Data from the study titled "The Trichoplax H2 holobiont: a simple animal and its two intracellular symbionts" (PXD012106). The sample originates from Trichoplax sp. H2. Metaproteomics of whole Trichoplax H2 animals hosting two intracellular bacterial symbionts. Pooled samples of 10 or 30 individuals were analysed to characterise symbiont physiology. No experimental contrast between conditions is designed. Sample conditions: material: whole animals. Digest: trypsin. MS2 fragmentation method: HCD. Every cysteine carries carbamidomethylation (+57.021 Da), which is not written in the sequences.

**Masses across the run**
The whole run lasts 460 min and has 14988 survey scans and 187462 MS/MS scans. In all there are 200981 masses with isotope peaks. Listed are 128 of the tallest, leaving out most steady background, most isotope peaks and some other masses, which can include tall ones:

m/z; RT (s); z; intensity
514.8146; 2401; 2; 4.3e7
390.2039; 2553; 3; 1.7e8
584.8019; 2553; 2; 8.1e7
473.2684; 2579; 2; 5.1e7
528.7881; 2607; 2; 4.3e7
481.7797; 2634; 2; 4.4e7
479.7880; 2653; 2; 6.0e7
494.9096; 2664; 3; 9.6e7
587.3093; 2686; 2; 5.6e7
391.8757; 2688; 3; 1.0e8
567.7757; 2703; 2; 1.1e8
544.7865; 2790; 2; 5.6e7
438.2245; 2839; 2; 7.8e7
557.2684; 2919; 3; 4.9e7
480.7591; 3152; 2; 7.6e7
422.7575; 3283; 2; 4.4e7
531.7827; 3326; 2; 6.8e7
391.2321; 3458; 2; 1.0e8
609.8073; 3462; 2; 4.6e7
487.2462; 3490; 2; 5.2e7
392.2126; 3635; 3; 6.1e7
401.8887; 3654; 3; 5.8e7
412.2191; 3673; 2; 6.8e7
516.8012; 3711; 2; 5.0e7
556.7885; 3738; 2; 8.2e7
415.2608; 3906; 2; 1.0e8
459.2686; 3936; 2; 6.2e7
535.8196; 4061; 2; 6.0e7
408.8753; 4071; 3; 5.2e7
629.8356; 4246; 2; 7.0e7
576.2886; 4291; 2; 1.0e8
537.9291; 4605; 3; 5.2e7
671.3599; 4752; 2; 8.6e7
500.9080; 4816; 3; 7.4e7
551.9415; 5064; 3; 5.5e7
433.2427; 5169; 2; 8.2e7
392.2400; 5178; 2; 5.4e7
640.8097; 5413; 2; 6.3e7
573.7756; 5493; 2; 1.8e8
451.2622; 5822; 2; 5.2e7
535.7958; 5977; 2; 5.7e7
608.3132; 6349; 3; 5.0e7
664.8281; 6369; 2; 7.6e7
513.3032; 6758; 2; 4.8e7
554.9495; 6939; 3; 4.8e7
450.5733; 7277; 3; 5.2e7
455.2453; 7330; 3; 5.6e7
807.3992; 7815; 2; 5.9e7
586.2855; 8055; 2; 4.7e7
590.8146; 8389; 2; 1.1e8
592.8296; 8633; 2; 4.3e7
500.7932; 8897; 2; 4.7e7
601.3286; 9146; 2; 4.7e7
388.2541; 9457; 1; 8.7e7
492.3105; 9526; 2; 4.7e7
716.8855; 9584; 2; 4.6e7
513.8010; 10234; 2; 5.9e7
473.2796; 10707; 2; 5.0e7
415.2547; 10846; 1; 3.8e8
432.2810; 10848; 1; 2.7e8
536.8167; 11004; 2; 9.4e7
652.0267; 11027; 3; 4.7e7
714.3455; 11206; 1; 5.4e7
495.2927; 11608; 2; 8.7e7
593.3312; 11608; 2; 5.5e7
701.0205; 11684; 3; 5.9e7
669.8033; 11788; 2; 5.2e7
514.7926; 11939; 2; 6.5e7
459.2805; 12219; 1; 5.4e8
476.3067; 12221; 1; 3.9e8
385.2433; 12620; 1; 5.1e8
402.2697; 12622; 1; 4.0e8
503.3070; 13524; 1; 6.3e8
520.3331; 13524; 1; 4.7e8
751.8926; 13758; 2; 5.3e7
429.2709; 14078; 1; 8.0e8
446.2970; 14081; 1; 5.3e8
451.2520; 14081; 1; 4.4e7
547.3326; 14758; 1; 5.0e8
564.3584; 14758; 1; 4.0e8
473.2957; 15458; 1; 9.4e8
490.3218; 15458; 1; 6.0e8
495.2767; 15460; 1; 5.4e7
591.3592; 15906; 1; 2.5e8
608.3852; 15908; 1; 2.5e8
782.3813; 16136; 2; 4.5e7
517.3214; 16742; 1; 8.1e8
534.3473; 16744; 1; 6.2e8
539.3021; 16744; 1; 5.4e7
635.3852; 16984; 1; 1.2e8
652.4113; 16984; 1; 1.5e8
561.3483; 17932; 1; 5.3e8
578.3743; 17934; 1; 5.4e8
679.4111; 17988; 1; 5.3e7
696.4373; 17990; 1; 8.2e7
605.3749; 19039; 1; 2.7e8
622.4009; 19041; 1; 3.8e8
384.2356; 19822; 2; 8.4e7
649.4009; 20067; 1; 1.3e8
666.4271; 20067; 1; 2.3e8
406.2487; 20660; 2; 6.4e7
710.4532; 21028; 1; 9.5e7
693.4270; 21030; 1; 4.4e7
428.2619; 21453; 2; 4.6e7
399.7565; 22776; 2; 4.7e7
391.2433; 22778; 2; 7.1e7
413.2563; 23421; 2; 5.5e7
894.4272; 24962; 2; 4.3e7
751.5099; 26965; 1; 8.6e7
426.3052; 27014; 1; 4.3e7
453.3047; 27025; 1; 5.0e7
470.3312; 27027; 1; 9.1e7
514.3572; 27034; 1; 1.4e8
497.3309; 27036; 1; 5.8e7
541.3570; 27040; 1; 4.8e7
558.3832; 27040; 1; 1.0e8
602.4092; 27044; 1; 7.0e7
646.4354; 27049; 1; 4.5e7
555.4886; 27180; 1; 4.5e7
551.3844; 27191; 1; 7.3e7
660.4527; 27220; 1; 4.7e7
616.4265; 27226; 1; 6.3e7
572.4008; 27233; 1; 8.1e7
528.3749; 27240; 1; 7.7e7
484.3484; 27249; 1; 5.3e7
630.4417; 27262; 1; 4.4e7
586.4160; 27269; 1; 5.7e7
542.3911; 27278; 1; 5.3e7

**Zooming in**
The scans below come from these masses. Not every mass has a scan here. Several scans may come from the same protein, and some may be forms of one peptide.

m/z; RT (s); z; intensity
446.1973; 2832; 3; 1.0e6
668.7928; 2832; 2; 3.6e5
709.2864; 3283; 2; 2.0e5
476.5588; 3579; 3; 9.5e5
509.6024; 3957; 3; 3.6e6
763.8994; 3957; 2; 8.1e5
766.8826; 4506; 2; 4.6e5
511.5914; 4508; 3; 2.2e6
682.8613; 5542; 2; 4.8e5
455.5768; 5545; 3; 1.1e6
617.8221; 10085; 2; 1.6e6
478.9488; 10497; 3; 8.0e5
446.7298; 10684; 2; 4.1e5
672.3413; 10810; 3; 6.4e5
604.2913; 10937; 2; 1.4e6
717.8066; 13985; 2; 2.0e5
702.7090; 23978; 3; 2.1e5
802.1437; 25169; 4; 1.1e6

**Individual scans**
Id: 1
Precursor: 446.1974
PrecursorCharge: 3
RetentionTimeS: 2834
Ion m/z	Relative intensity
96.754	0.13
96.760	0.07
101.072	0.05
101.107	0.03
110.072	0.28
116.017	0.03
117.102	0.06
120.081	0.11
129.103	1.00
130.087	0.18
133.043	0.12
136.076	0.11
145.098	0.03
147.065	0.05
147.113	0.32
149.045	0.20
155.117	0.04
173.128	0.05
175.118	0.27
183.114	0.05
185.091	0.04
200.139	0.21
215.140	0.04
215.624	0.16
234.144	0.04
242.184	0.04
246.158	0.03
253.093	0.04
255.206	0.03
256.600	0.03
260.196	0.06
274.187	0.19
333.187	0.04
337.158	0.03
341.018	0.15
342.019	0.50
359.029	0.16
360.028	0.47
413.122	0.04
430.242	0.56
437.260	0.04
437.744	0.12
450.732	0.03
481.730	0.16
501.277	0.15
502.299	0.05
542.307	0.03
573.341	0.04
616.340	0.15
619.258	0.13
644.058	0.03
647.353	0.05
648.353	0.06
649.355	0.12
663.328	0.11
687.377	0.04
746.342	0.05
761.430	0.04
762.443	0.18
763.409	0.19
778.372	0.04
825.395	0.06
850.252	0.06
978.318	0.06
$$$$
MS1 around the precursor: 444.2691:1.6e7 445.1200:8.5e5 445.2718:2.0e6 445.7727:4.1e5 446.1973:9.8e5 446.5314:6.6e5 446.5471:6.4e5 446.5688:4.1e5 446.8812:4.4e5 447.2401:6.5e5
Peptide candidates:
* VCDHCYNQLK	confident
Protein: Hepatocyte growth factor-regulated tyrosine kinase substrate (TRIADDRAFT_20773, B3RN18, Trichoplax adhaerens)
Peak identities: 101.072 Imm-Q, 101.107 Imm-K, 110.072 Imm-H, 129.103 y_1-H2O, 130.087 y_1-NH3, 133.043 Imm-C(cam), 136.076 Imm-Y, 147.113 y_1, 242.184 y_2-H2O, 256.600 b_4++, 260.196 y_2, 333.187 y_5++, 481.730 y_7++, 502.299 y_4, 619.258 y_9++, 825.395 y_6

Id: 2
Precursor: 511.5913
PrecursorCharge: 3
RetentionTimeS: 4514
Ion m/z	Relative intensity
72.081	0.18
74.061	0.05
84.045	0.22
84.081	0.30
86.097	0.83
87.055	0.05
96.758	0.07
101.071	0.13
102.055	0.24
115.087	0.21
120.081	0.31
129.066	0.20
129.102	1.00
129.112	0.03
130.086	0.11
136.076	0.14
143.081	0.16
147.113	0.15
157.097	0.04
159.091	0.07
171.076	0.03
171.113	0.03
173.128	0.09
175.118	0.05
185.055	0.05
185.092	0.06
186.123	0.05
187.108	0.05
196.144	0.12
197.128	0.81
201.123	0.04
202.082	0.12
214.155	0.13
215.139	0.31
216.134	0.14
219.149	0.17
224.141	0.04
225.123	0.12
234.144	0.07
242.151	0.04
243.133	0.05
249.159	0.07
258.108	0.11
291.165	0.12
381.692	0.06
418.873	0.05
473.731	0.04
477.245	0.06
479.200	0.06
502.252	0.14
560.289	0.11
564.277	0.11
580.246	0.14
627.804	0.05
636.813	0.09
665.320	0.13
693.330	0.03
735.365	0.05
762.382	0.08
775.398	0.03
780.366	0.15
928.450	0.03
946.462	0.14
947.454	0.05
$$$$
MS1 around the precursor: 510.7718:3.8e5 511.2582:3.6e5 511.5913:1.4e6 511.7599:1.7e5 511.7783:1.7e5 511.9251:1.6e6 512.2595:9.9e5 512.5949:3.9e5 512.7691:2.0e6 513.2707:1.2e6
Peptide candidates:
* EIESKPSPTSWGSK	confident
Protein: Actin-related protein 2/3 complex subunit (TRIADDRAFT_60814, B3S988, Trichoplax adhaerens)
Peak identities: 74.061 y_1++, 84.045 Imm-E-H2O, 84.081 Imm-K-NH3, 86.097 Imm-L/I, 102.055 a_1, 129.102 y_1-H2O, 130.086 y_1-NH3, 147.113 y_1, 159.091 Imm-W, 215.139 a_2, 216.134 y_2-H2O, 225.123 b_2-H2O, 234.144 y_2, 243.133 b_2, 291.165 y_3, 381.692 y_7++, 473.731 y_9++, 477.245 y_4, 564.277 y_5, 636.813 y_12-H2O++, 665.320 y_6, 762.382 y_7, 928.450 y_9-H2O, 946.462 y_9
Looks chimeric with: QISLTSCGR, 2+, precursor 511.26. Ions: 175.118 y_1, 242.151 b_2, 479.200 y_4, 580.246 y_5, 693.330 y_6, 780.366 y_7

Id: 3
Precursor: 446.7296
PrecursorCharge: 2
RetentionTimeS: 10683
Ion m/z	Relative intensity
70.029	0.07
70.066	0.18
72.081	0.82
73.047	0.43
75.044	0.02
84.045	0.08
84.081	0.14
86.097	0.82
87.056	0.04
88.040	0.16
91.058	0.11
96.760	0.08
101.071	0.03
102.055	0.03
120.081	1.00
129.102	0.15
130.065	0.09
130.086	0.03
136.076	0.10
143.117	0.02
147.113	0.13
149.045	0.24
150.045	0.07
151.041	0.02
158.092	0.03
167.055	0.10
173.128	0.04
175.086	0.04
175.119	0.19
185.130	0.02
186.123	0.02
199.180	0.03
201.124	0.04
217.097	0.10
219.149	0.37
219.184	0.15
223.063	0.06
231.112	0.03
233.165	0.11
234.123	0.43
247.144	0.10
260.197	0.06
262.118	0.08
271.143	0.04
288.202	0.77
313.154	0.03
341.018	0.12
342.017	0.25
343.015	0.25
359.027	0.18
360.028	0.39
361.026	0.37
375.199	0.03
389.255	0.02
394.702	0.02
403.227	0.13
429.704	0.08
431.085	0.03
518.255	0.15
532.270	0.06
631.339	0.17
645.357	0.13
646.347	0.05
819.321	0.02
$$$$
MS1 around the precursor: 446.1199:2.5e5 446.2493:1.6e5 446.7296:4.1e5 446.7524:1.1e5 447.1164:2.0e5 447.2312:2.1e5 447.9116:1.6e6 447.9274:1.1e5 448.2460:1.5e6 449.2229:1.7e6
Peptide candidates:
* NFLDDIR	confident
Protein: Hepatocyte growth factor-regulated tyrosine kinase substrate (TRIADDRAFT_20773, B3RN18, Trichoplax adhaerens)
Peak identities: 86.097 Imm-L/I, 87.056 a_1, 88.040 Imm-D, 120.081 Imm-F, 158.092 y_1-NH3, 175.119 y_1, 234.123 a_2, 262.118 b_2, 288.202 y_2, 375.199 b_3, 403.227 y_3, 518.255 y_4, 631.339 y_5

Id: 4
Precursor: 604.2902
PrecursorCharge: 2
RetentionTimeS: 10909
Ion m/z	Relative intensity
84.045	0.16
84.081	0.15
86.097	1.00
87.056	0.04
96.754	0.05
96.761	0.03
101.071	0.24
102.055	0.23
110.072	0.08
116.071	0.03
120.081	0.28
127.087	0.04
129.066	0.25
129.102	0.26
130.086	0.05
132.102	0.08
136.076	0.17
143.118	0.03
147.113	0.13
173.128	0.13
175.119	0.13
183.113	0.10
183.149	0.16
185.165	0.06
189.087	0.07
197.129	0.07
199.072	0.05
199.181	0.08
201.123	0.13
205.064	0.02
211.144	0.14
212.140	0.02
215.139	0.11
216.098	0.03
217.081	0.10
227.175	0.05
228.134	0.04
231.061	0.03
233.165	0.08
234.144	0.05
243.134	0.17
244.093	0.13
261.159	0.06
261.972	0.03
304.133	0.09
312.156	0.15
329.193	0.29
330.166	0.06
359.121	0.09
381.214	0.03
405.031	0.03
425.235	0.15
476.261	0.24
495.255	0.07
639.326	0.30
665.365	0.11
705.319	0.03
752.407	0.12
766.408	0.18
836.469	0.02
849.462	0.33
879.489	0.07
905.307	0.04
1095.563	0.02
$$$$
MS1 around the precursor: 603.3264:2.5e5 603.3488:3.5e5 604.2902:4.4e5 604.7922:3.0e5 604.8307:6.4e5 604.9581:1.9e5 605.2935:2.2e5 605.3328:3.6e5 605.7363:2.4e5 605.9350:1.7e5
Peptide candidates:
* GADDPLYFPGR	confident
Protein: Phenylalanine--tRNA ligase beta subunit (TRIADDRAFT_50402, B3RZG9, Trichoplax adhaerens)
Peak identities: 86.097 Imm-L/I, 101.071 a_2, 120.081 Imm-F, 129.066 b_2, 136.076 Imm-Y, 175.119 y_1, 183.149 int. PL-CO, 211.144 int. PL, 216.098 a_3, 231.061 int. DD, 244.093 b_3, 329.193 y_3, 359.121 b_4, 425.235 y_7++, 476.261 y_4, 639.326 y_5, 752.407 y_6, 849.462 y_7
Looks chimeric with: LSELTGINFSK, 2+, precursor 604.83. Ions: 147.113 y_1, 201.123 b_2, 234.144 y_2, 330.166 b_3, 381.214 y_3, 495.255 y_4, 665.365 y_6, 766.408 y_7, 879.489 y_8, 1095.563 y_10

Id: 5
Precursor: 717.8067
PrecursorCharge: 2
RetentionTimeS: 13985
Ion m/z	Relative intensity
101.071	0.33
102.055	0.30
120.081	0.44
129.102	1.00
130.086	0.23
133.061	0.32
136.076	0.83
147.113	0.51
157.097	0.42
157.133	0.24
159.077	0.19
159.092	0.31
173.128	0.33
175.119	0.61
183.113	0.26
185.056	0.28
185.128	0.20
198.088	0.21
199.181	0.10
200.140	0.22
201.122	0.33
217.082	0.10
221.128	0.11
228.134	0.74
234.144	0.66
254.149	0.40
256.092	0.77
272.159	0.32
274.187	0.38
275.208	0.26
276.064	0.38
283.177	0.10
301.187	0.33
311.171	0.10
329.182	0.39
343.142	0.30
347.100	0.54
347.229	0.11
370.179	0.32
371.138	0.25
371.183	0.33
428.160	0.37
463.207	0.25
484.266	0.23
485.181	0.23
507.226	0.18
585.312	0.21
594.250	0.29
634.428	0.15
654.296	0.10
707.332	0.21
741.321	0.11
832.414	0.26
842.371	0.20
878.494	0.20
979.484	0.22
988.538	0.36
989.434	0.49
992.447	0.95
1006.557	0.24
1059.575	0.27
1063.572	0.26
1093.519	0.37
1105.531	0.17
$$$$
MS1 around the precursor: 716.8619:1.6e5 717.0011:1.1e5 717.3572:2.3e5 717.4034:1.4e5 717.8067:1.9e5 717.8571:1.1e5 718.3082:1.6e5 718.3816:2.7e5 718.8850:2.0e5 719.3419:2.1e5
Peptide candidates:
* DCAVFSTFGMDGK	confident
Protein: Actin-related protein 2/3 complex subunit (TRIADDRAFT_60814, B3S988, Trichoplax adhaerens)
Peak identities: 120.081 Imm-F, 129.102 y_1-H2O, 130.086 y_1-NH3, 147.113 y_1, 276.064 b_2, 347.100 b_3, 428.160 b_4-H2O, 507.226 y_5, 654.296 y_6, 842.371 y_8, 989.434 y_9

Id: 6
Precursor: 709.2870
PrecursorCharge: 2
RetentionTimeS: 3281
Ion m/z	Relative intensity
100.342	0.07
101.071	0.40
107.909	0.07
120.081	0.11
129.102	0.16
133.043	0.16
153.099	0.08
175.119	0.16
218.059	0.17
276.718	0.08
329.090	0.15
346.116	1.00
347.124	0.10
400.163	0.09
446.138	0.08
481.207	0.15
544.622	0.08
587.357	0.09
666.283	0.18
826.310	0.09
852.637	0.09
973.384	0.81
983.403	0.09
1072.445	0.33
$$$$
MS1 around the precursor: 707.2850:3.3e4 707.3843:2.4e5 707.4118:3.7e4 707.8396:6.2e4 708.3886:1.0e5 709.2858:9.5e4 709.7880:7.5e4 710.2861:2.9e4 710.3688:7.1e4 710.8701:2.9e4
Peptide candidates:
* CGQVFCGQCSSK	confident
Protein: Hepatocyte growth factor-regulated tyrosine kinase substrate (TRIADDRAFT_20773, B3RN18, Trichoplax adhaerens)
Peak identities: 101.071 Imm-Q, 120.081 Imm-F, 129.102 y_1-H2O, 133.043 a_1, 218.059 b_2, 329.090 b_3-NH3, 346.116 b_3, 481.207 y_4, 666.283 y_6, 826.310 y_7, 973.384 y_8, 1072.445 y_9

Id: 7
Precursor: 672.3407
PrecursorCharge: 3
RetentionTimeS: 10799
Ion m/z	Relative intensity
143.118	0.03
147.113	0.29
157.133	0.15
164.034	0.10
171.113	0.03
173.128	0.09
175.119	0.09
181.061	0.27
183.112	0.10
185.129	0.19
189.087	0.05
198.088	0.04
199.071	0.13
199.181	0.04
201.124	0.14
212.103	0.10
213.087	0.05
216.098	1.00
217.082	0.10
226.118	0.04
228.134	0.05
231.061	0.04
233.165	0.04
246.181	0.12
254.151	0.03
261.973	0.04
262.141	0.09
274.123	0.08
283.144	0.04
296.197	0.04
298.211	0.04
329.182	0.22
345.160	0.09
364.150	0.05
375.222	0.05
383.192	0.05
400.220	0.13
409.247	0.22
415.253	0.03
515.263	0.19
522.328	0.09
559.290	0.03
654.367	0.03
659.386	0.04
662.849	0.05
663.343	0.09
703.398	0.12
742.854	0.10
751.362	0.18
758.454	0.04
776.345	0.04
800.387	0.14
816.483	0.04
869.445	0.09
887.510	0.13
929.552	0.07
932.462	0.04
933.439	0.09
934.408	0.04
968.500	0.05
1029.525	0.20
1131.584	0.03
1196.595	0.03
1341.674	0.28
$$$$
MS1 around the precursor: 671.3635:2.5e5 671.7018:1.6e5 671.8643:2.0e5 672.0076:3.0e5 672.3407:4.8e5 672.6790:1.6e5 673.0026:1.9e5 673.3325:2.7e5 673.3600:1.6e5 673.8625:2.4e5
Peptide candidates:
* SQLALCPNNEEVHIYVK selected as M+1	confident
Protein: Actin-related protein 2/3 complex subunit (TRIADDRAFT_60814, B3S988, Trichoplax adhaerens)
Peak identities: 147.113 y_1, 157.133 int. LA-CO, 185.129 int. LA, 198.088 b_2-H2O, 199.071 b_2-NH3, 212.103 int. PN, 216.098 b_2, 246.181 y_2, 274.123 int. LC, 298.211 int. LAL, 329.182 b_3, 345.160 int. ALC, 383.192 b_4-NH3, 400.220 b_4, 409.247 y_3, 522.328 y_4, 659.386 y_5, 742.854 y_12-NH3++, 751.362 y_12++, 758.454 y_6, 1341.674 y_11

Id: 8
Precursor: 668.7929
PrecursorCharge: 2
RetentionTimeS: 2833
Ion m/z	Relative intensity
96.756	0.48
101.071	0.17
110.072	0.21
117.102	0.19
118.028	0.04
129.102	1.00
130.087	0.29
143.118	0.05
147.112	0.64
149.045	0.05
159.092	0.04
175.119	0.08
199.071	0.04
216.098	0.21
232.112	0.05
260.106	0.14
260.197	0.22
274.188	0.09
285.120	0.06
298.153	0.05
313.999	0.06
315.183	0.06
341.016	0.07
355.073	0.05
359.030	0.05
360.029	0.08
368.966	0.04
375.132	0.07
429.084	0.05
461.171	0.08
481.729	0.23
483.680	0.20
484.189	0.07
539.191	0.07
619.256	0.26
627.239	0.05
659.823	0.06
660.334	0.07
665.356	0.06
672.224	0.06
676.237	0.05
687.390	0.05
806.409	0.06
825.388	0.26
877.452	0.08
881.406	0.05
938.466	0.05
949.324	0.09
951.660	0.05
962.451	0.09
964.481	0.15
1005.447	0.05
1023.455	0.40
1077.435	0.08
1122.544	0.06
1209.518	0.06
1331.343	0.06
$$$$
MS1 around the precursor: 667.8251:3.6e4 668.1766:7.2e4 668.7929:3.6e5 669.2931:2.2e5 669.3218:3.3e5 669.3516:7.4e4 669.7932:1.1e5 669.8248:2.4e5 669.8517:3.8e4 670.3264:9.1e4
Same neutral mass as scan 1, at another charge and at about the same time. Recurring here: that scan's y_1, y_2, y_6, y_7++ and y_9++.
Peptide candidates:
* VCDHCYNQLK	confident
Protein: Hepatocyte growth factor-regulated tyrosine kinase substrate (TRIADDRAFT_20773, B3RN18, Trichoplax adhaerens)
Peak identities: 101.071 Imm-Q, 110.072 Imm-H, 129.102 y_1-H2O, 130.087 y_1-NH3, 147.112 y_1, 232.112 a_2, 260.106 b_2, 260.197 y_2, 375.132 b_3, 481.729 y_7++, 539.191 b_8++, 619.256 y_9++, 665.356 y_5, 672.224 b_5, 825.388 y_6, 949.324 b_7, 962.451 y_7
Looks chimeric with: TNSASAGFQQQAK, 2+, precursor 669.33. Ions: 216.098 b_2, 806.409 y_7, 877.452 y_8, 964.481 y_9, 1122.544 y_11

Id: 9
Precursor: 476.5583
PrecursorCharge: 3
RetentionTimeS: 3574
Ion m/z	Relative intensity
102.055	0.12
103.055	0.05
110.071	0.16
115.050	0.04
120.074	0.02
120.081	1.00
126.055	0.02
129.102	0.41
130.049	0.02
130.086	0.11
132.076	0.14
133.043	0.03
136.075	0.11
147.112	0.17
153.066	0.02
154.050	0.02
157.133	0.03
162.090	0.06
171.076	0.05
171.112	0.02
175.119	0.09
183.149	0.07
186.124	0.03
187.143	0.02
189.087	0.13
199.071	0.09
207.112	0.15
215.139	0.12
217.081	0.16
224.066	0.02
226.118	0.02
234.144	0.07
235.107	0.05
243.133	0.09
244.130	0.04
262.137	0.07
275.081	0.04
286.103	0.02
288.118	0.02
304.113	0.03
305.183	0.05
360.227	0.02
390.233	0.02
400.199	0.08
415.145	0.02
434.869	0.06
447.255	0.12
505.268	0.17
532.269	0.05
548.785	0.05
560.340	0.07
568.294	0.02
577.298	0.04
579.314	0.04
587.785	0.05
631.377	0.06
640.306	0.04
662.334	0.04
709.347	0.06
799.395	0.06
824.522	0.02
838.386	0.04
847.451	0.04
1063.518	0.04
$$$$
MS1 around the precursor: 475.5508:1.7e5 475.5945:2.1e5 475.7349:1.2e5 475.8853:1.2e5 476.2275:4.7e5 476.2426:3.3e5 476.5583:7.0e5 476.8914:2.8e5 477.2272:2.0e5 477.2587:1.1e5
Peptide candidates:
* NCGSPIHDEIASK	confident
Protein: Hepatocyte growth factor-regulated tyrosine kinase substrate (TRIADDRAFT_20773, B3RN18, Trichoplax adhaerens)
Peak identities: 102.055 Imm-E, 110.071 Imm-H, 129.102 y_1-H2O, 130.086 y_1-NH3, 133.043 Imm-C(cam), 147.112 y_1, 234.144 y_2, 275.081 b_2, 305.183 y_3, 400.199 y_7++, 505.268 y_9++, 548.785 y_10++, 568.294 y_11-H2O++, 577.298 y_11++, 662.334 y_6, 799.395 y_7

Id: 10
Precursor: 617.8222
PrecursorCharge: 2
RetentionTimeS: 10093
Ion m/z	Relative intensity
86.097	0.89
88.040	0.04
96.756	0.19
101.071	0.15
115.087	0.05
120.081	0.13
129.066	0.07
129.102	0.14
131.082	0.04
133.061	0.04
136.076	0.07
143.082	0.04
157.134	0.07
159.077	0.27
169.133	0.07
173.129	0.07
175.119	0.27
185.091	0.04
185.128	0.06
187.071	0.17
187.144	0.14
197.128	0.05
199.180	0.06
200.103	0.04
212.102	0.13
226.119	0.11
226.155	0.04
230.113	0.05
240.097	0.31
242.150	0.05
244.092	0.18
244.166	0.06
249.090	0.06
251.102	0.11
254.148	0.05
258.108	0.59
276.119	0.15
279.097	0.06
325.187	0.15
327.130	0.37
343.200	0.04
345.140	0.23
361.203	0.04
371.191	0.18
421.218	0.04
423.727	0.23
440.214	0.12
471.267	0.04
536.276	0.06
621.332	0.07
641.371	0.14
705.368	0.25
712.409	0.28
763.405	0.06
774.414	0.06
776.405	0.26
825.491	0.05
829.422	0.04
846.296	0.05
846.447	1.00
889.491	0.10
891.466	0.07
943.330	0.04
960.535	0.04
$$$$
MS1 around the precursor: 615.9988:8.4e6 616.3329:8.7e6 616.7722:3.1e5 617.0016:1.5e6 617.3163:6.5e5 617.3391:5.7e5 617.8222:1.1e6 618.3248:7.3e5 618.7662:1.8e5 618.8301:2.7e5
Peptide candidates:
* SSTIPQFGIER	tentative
Protein: Hepatocyte growth factor-regulated tyrosine kinase substrate (TRIADDRAFT_20773, B3RN18, Trichoplax adhaerens), if the peptide is right
Peak identities: 86.097 Imm-L/I, 101.071 Imm-Q, 120.081 Imm-F, 175.119 y_1, 258.108 b_3-H2O, 276.119 b_3, 371.191 b_4-H2O, 423.727 y_7++, 471.267 y_8-H2O++, 621.332 y_5, 829.422 y_7-NH3, 846.447 y_7

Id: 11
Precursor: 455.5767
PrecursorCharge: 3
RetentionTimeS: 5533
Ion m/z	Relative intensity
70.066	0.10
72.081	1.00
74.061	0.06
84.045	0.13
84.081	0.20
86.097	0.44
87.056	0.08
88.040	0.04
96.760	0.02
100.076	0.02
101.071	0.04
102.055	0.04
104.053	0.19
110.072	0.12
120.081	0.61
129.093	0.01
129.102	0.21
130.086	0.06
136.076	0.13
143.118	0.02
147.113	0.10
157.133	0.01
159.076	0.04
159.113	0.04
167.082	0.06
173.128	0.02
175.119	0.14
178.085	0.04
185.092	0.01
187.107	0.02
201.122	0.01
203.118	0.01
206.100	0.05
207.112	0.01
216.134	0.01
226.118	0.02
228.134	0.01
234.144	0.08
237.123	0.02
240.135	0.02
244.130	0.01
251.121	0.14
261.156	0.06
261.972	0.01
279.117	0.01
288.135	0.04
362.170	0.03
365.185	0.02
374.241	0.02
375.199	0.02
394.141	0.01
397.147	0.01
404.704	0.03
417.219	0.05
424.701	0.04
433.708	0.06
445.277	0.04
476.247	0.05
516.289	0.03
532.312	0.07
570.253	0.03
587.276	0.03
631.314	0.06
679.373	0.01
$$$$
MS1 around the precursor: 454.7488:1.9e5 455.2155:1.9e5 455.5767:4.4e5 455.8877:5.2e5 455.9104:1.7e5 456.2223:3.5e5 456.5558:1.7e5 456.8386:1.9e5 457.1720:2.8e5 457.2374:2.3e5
Peptide candidates:
* KQSENVFSALNK	confident
Protein: Actin-related protein 2/3 complex subunit (TRIADDRAFT_60814, B3S988, Trichoplax adhaerens)
Peak identities: 72.081 Imm-V, 74.061 y_1++, 84.045 Imm-E-H2O, 84.081 Imm-K-NH3, 86.097 Imm-L/I, 87.056 Imm-N, 101.071 Imm-Q, 102.055 Imm-E, 120.081 b_2-H2O++, 129.102 y_1-H2O, 130.086 y_1-NH3, 147.113 y_1, 159.076 int. SA, 228.134 int. LN, 237.123 b_4++, 240.135 b_2-NH3, 244.130 y_2-NH3, 261.156 y_2, 374.241 y_3, 417.219 b_7++, 445.277 y_4, 532.312 y_5, 570.253 b_5-NH3, 587.276 b_5, 679.373 y_6

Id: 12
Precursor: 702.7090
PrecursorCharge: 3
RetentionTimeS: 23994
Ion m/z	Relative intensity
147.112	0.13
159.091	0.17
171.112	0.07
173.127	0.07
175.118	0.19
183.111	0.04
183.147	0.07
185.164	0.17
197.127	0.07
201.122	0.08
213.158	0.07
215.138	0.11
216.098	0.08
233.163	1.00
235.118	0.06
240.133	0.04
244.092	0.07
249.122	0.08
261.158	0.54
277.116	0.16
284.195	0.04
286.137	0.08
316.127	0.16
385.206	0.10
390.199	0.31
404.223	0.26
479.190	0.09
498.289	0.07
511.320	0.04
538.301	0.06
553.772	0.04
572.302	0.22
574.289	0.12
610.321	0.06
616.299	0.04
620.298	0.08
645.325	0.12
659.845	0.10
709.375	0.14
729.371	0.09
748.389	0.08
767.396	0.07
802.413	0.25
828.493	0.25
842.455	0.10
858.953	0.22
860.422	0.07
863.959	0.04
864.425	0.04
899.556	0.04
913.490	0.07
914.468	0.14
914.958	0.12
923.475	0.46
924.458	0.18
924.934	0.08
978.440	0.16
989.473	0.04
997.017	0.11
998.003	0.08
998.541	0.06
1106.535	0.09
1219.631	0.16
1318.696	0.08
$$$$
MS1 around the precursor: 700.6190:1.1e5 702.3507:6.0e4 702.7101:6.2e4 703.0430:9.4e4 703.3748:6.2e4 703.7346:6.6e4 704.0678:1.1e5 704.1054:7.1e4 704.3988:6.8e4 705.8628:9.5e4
Peptide candidates:
* LFEIADVVIKDDKTDTGAR	confident
Protein: Phenylalanine--tRNA ligase beta subunit (TRIADDRAFT_50402, B3RZG9, Trichoplax adhaerens)
Peak identities: 175.118 y_1, 185.164 int. VI-CO, 213.158 int. VI, 233.163 a_2, 249.122 int. FE-CO, 261.158 b_2, 277.116 int. FE, 286.137 int. ADV, 385.206 int. ADVV, 390.199 b_3, 404.223 y_4, 553.772 y_10++, 610.321 y_11++, 620.298 y_6, 659.845 y_12++, 709.375 y_13++, 748.389 y_7, 802.413 y_15++, 858.953 y_16++, 914.468 y_17-H2O++, 914.958 y_17-NH3++, 923.475 y_17++, 978.440 y_9, 997.017 y_18++, 1106.535 y_10, 1219.631 y_11, 1318.696 y_12

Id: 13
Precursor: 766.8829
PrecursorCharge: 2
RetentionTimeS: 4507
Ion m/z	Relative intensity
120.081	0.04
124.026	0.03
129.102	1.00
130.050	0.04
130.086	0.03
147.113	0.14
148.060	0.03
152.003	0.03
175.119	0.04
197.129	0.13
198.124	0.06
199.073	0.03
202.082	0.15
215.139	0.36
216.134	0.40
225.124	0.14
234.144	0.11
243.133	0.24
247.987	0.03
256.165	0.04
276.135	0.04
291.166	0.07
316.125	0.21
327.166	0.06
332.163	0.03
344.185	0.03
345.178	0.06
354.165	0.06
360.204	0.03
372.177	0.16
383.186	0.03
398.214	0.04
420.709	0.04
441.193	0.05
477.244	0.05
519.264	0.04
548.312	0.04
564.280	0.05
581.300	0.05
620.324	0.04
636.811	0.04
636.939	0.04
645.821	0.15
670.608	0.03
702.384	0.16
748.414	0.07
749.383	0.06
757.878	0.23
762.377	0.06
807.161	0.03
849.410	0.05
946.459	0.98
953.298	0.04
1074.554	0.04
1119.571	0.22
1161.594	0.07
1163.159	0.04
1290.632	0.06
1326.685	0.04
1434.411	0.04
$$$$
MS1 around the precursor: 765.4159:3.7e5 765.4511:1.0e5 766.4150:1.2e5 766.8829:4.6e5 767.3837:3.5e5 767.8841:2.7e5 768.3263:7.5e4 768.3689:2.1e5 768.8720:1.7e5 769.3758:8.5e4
Same neutral mass as scan 2, in a different charge state and at about the same time. Shared peaks include scan 2's b_2, y_1, y_2, y_3, y_4, y_5, y_7 and y_9.
Peptide candidates:
* EIESKPSPTSWGSK	confident
Protein: Actin-related protein 2/3 complex subunit (TRIADDRAFT_60814, B3S988, Trichoplax adhaerens)
Peak identities: 129.102 y_1-H2O, 130.086 y_1-NH3, 147.113 y_1, 215.139 a_2, 216.134 y_2-H2O, 225.124 b_2-H2O, 234.144 y_2, 243.133 b_2, 291.166 y_3, 327.166 int. ESK-H2O, 344.185 a_3, 345.178 int. ESK, 354.165 b_3-H2O, 372.177 b_3, 441.193 b_4-H2O, 477.244 y_4, 564.280 y_5, 581.300 y_11++, 636.811 y_12-H2O++, 645.821 y_12++, 757.878 precursor-H2O++, 762.377 y_7, 849.410 y_8, 946.459 y_9, 1074.554 y_10, 1161.594 y_11, 1290.632 y_12

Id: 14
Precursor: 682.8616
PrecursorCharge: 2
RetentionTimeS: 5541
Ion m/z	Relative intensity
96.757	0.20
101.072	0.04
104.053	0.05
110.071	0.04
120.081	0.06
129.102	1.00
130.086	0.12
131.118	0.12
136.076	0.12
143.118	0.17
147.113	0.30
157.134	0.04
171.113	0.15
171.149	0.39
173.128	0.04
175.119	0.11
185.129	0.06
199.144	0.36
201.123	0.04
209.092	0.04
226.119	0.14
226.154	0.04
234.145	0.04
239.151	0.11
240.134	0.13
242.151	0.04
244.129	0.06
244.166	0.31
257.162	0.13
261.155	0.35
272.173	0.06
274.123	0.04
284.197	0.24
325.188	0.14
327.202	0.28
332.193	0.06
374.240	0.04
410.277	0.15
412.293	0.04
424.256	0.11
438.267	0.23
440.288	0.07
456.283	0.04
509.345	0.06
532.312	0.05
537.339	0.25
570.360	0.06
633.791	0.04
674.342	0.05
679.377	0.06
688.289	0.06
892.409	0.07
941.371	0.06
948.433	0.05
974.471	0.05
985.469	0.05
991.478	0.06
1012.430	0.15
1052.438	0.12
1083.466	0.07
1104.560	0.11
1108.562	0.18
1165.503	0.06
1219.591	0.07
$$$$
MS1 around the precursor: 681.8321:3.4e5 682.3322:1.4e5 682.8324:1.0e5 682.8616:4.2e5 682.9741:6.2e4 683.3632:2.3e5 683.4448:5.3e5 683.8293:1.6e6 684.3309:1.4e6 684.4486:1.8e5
Same neutral mass as scan 11, at another charge and at about the same time. The peaks in common include that scan's y_1, y_2, y_3, y_5 and y_6.
Peptide candidates:
* KQSENVFSALNK	confident
Protein: Actin-related protein 2/3 complex subunit (TRIADDRAFT_60814, B3S988, Trichoplax adhaerens)
Peak identities: 101.072 Imm-Q, 120.081 Imm-F, 129.102 y_1-H2O, 130.086 y_1-NH3, 147.113 y_1, 239.151 b_2-H2O, 240.134 b_2-NH3, 244.129 y_2-NH3, 257.162 b_2, 261.155 y_2, 374.240 y_3, 532.312 y_5, 674.342 precursor-NH3++, 679.377 y_6, 991.478 b_9, 1104.560 b_10, 1108.562 y_10, 1219.591 y_11-NH3

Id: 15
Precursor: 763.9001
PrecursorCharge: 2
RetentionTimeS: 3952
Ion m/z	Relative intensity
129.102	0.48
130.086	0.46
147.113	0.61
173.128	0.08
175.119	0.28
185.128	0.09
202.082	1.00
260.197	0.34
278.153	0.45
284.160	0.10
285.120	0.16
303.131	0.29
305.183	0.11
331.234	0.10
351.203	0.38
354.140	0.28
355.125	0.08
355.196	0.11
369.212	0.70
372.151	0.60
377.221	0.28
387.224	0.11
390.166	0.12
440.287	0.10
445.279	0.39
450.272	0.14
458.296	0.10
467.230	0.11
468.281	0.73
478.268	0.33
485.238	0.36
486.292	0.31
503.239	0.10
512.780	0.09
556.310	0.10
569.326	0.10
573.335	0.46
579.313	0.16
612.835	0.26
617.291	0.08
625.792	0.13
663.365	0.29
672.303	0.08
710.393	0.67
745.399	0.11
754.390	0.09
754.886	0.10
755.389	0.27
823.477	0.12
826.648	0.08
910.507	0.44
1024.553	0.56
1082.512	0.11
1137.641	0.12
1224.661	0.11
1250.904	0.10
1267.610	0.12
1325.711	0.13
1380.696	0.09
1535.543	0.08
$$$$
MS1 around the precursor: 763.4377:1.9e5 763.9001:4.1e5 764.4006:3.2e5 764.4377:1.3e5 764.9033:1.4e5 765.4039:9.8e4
Peptide candidates:
* SNTSLNSIHQNAIK	confident
Protein: Actin-related protein 2/3 complex subunit (TRIADDRAFT_60814, B3S988, Trichoplax adhaerens)
Peak identities: 129.102 y_1-H2O, 130.086 y_1-NH3, 147.113 y_1, 185.128 int. AI, 202.082 b_2, 260.197 y_2, 285.120 b_3-H2O, 303.131 b_3, 331.234 y_3, 372.151 b_4-H2O, 390.166 b_4, 445.279 y_4, 485.238 b_5-H2O, 503.239 b_5, 512.780 y_9++, 556.310 y_5-NH3, 569.326 y_10++, 573.335 y_5, 612.835 y_11++, 617.291 b_6, 625.792 b_12-NH3++, 663.365 y_12++, 710.393 y_6, 754.886 precursor-H2O++, 755.389 precursor-NH3++, 823.477 y_7, 910.507 y_8, 1024.553 y_9, 1082.512 b_10, 1137.641 y_10, 1224.661 y_11, 1267.610 b_12, 1325.711 y_12, 1380.696 b_13

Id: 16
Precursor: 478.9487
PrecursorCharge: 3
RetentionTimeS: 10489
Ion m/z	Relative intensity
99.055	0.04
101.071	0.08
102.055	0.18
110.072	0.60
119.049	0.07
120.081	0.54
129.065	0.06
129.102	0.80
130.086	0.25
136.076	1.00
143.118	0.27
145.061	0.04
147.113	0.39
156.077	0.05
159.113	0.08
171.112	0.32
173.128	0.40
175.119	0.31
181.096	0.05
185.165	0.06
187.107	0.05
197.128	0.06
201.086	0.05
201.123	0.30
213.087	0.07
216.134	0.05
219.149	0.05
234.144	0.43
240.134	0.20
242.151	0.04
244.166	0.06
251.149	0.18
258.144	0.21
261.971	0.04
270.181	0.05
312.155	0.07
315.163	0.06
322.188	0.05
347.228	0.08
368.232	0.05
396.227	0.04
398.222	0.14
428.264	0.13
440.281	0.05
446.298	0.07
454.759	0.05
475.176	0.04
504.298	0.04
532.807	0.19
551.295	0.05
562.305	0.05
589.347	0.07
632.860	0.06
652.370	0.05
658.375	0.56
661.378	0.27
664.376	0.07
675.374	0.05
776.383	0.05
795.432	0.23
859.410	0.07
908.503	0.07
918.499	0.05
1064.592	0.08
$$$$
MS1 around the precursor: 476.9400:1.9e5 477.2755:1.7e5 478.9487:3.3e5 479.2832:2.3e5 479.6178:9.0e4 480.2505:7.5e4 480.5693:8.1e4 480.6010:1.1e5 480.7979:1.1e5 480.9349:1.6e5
Peptide candidates:
* IGSLGVLHPDVISK	confident
Protein: Phenylalanine--tRNA ligase beta subunit (TRIADDRAFT_50402, B3RZG9, Trichoplax adhaerens)
Peak identities: 110.072 Imm-H, 129.102 y_1-H2O, 130.086 y_1-NH3, 143.118 a_2, 145.061 int. GS, 147.113 y_1, 171.112 b_2, 173.128 int. SL-CO, 201.123 int. SL, 213.087 int. PD, 216.134 y_2-H2O, 234.144 y_2, 240.134 b_3-H2O, 251.149 int. LH, 258.144 b_3, 270.181 int. LGV, 312.155 int. PDV, 347.228 y_3, 398.222 y_7++, 446.298 y_4, 454.759 y_8++, 504.298 y_9++, 532.807 y_10++, 589.347 y_11++, 632.860 y_12++, 652.370 y_13-H2O++, 658.375 y_6, 661.378 y_13++, 795.432 y_7, 908.503 y_8, 1064.592 y_10

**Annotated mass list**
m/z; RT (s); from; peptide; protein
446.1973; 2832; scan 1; VCDHCYNQLK; Hepatocyte growth factor-regulated tyrosine kinase substrate (B3RN18)
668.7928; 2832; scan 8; VCDHCYNQLK; Hepatocyte growth factor-regulated tyrosine kinase substrate (B3RN18)
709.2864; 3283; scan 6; CGQVFCGQCSSK; Hepatocyte growth factor-regulated tyrosine kinase substrate (B3RN18)
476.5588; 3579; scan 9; NCGSPIHDEIASK; Hepatocyte growth factor-regulated tyrosine kinase substrate (B3RN18)
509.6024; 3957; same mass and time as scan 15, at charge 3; SNTSLNSIHQNAIK; Actin-related protein 2/3 complex subunit (B3S988)
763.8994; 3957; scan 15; SNTSLNSIHQNAIK; Actin-related protein 2/3 complex subunit (B3S988)
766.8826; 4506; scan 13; EIESKPSPTSWGSK; Actin-related protein 2/3 complex subunit (B3S988)
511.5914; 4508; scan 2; EIESKPSPTSWGSK; Actin-related protein 2/3 complex subunit (B3S988)
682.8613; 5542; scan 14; KQSENVFSALNK; Actin-related protein 2/3 complex subunit (B3S988)
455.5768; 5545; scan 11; KQSENVFSALNK; Actin-related protein 2/3 complex subunit (B3S988)
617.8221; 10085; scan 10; SSTIPQFGIER (only a guess); Hepatocyte growth factor-regulated tyrosine kinase substrate (B3RN18), if the peptide is right
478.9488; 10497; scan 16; IGSLGVLHPDVISK; Phenylalanine--tRNA ligase beta subunit (B3RZG9)
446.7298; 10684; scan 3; NFLDDIR; Hepatocyte growth factor-regulated tyrosine kinase substrate (B3RN18)
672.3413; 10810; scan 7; SQLALCPNNEEVHIYVK selected as M+1; Actin-related protein 2/3 complex subunit (B3S988)
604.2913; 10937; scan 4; GADDPLYFPGR; Phenylalanine--tRNA ligase beta subunit (B3RZG9)
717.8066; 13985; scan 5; DCAVFSTFGMDGK; Actin-related protein 2/3 complex subunit (B3S988)
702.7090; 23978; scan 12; LFEIADVVIKDDKTDTGAR; Phenylalanine--tRNA ligase beta subunit (B3RZG9)
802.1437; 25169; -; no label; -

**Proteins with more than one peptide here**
- Scans 1, 3, 6, 8 and 9: 4 peptides of Hepatocyte growth factor-regulated tyrosine kinase substrate (TRIADDRAFT_20773, B3RN18, Trichoplax adhaerens). These scans cover residues 87-106, 197-208 and 223-232 of its 232 residues. Scan 10 may belong here too.
- Scans 2, 5, 7, 11, 13, 14 and 15: 5 peptides of Actin-related protein 2/3 complex subunit (TRIADDRAFT_60814, B3S988, Trichoplax adhaerens). These scans cover residues 22-38, 176-189, 292-303, 318-331 and 342-354 of its 373 residues.
- Scans 4, 12 and 16: 3 peptides of Phenylalanine--tRNA ligase beta subunit (TRIADDRAFT_50402, B3RZG9, Trichoplax adhaerens). These scans cover residues 417-435, 480-490 and 501-514 of its 532 residues.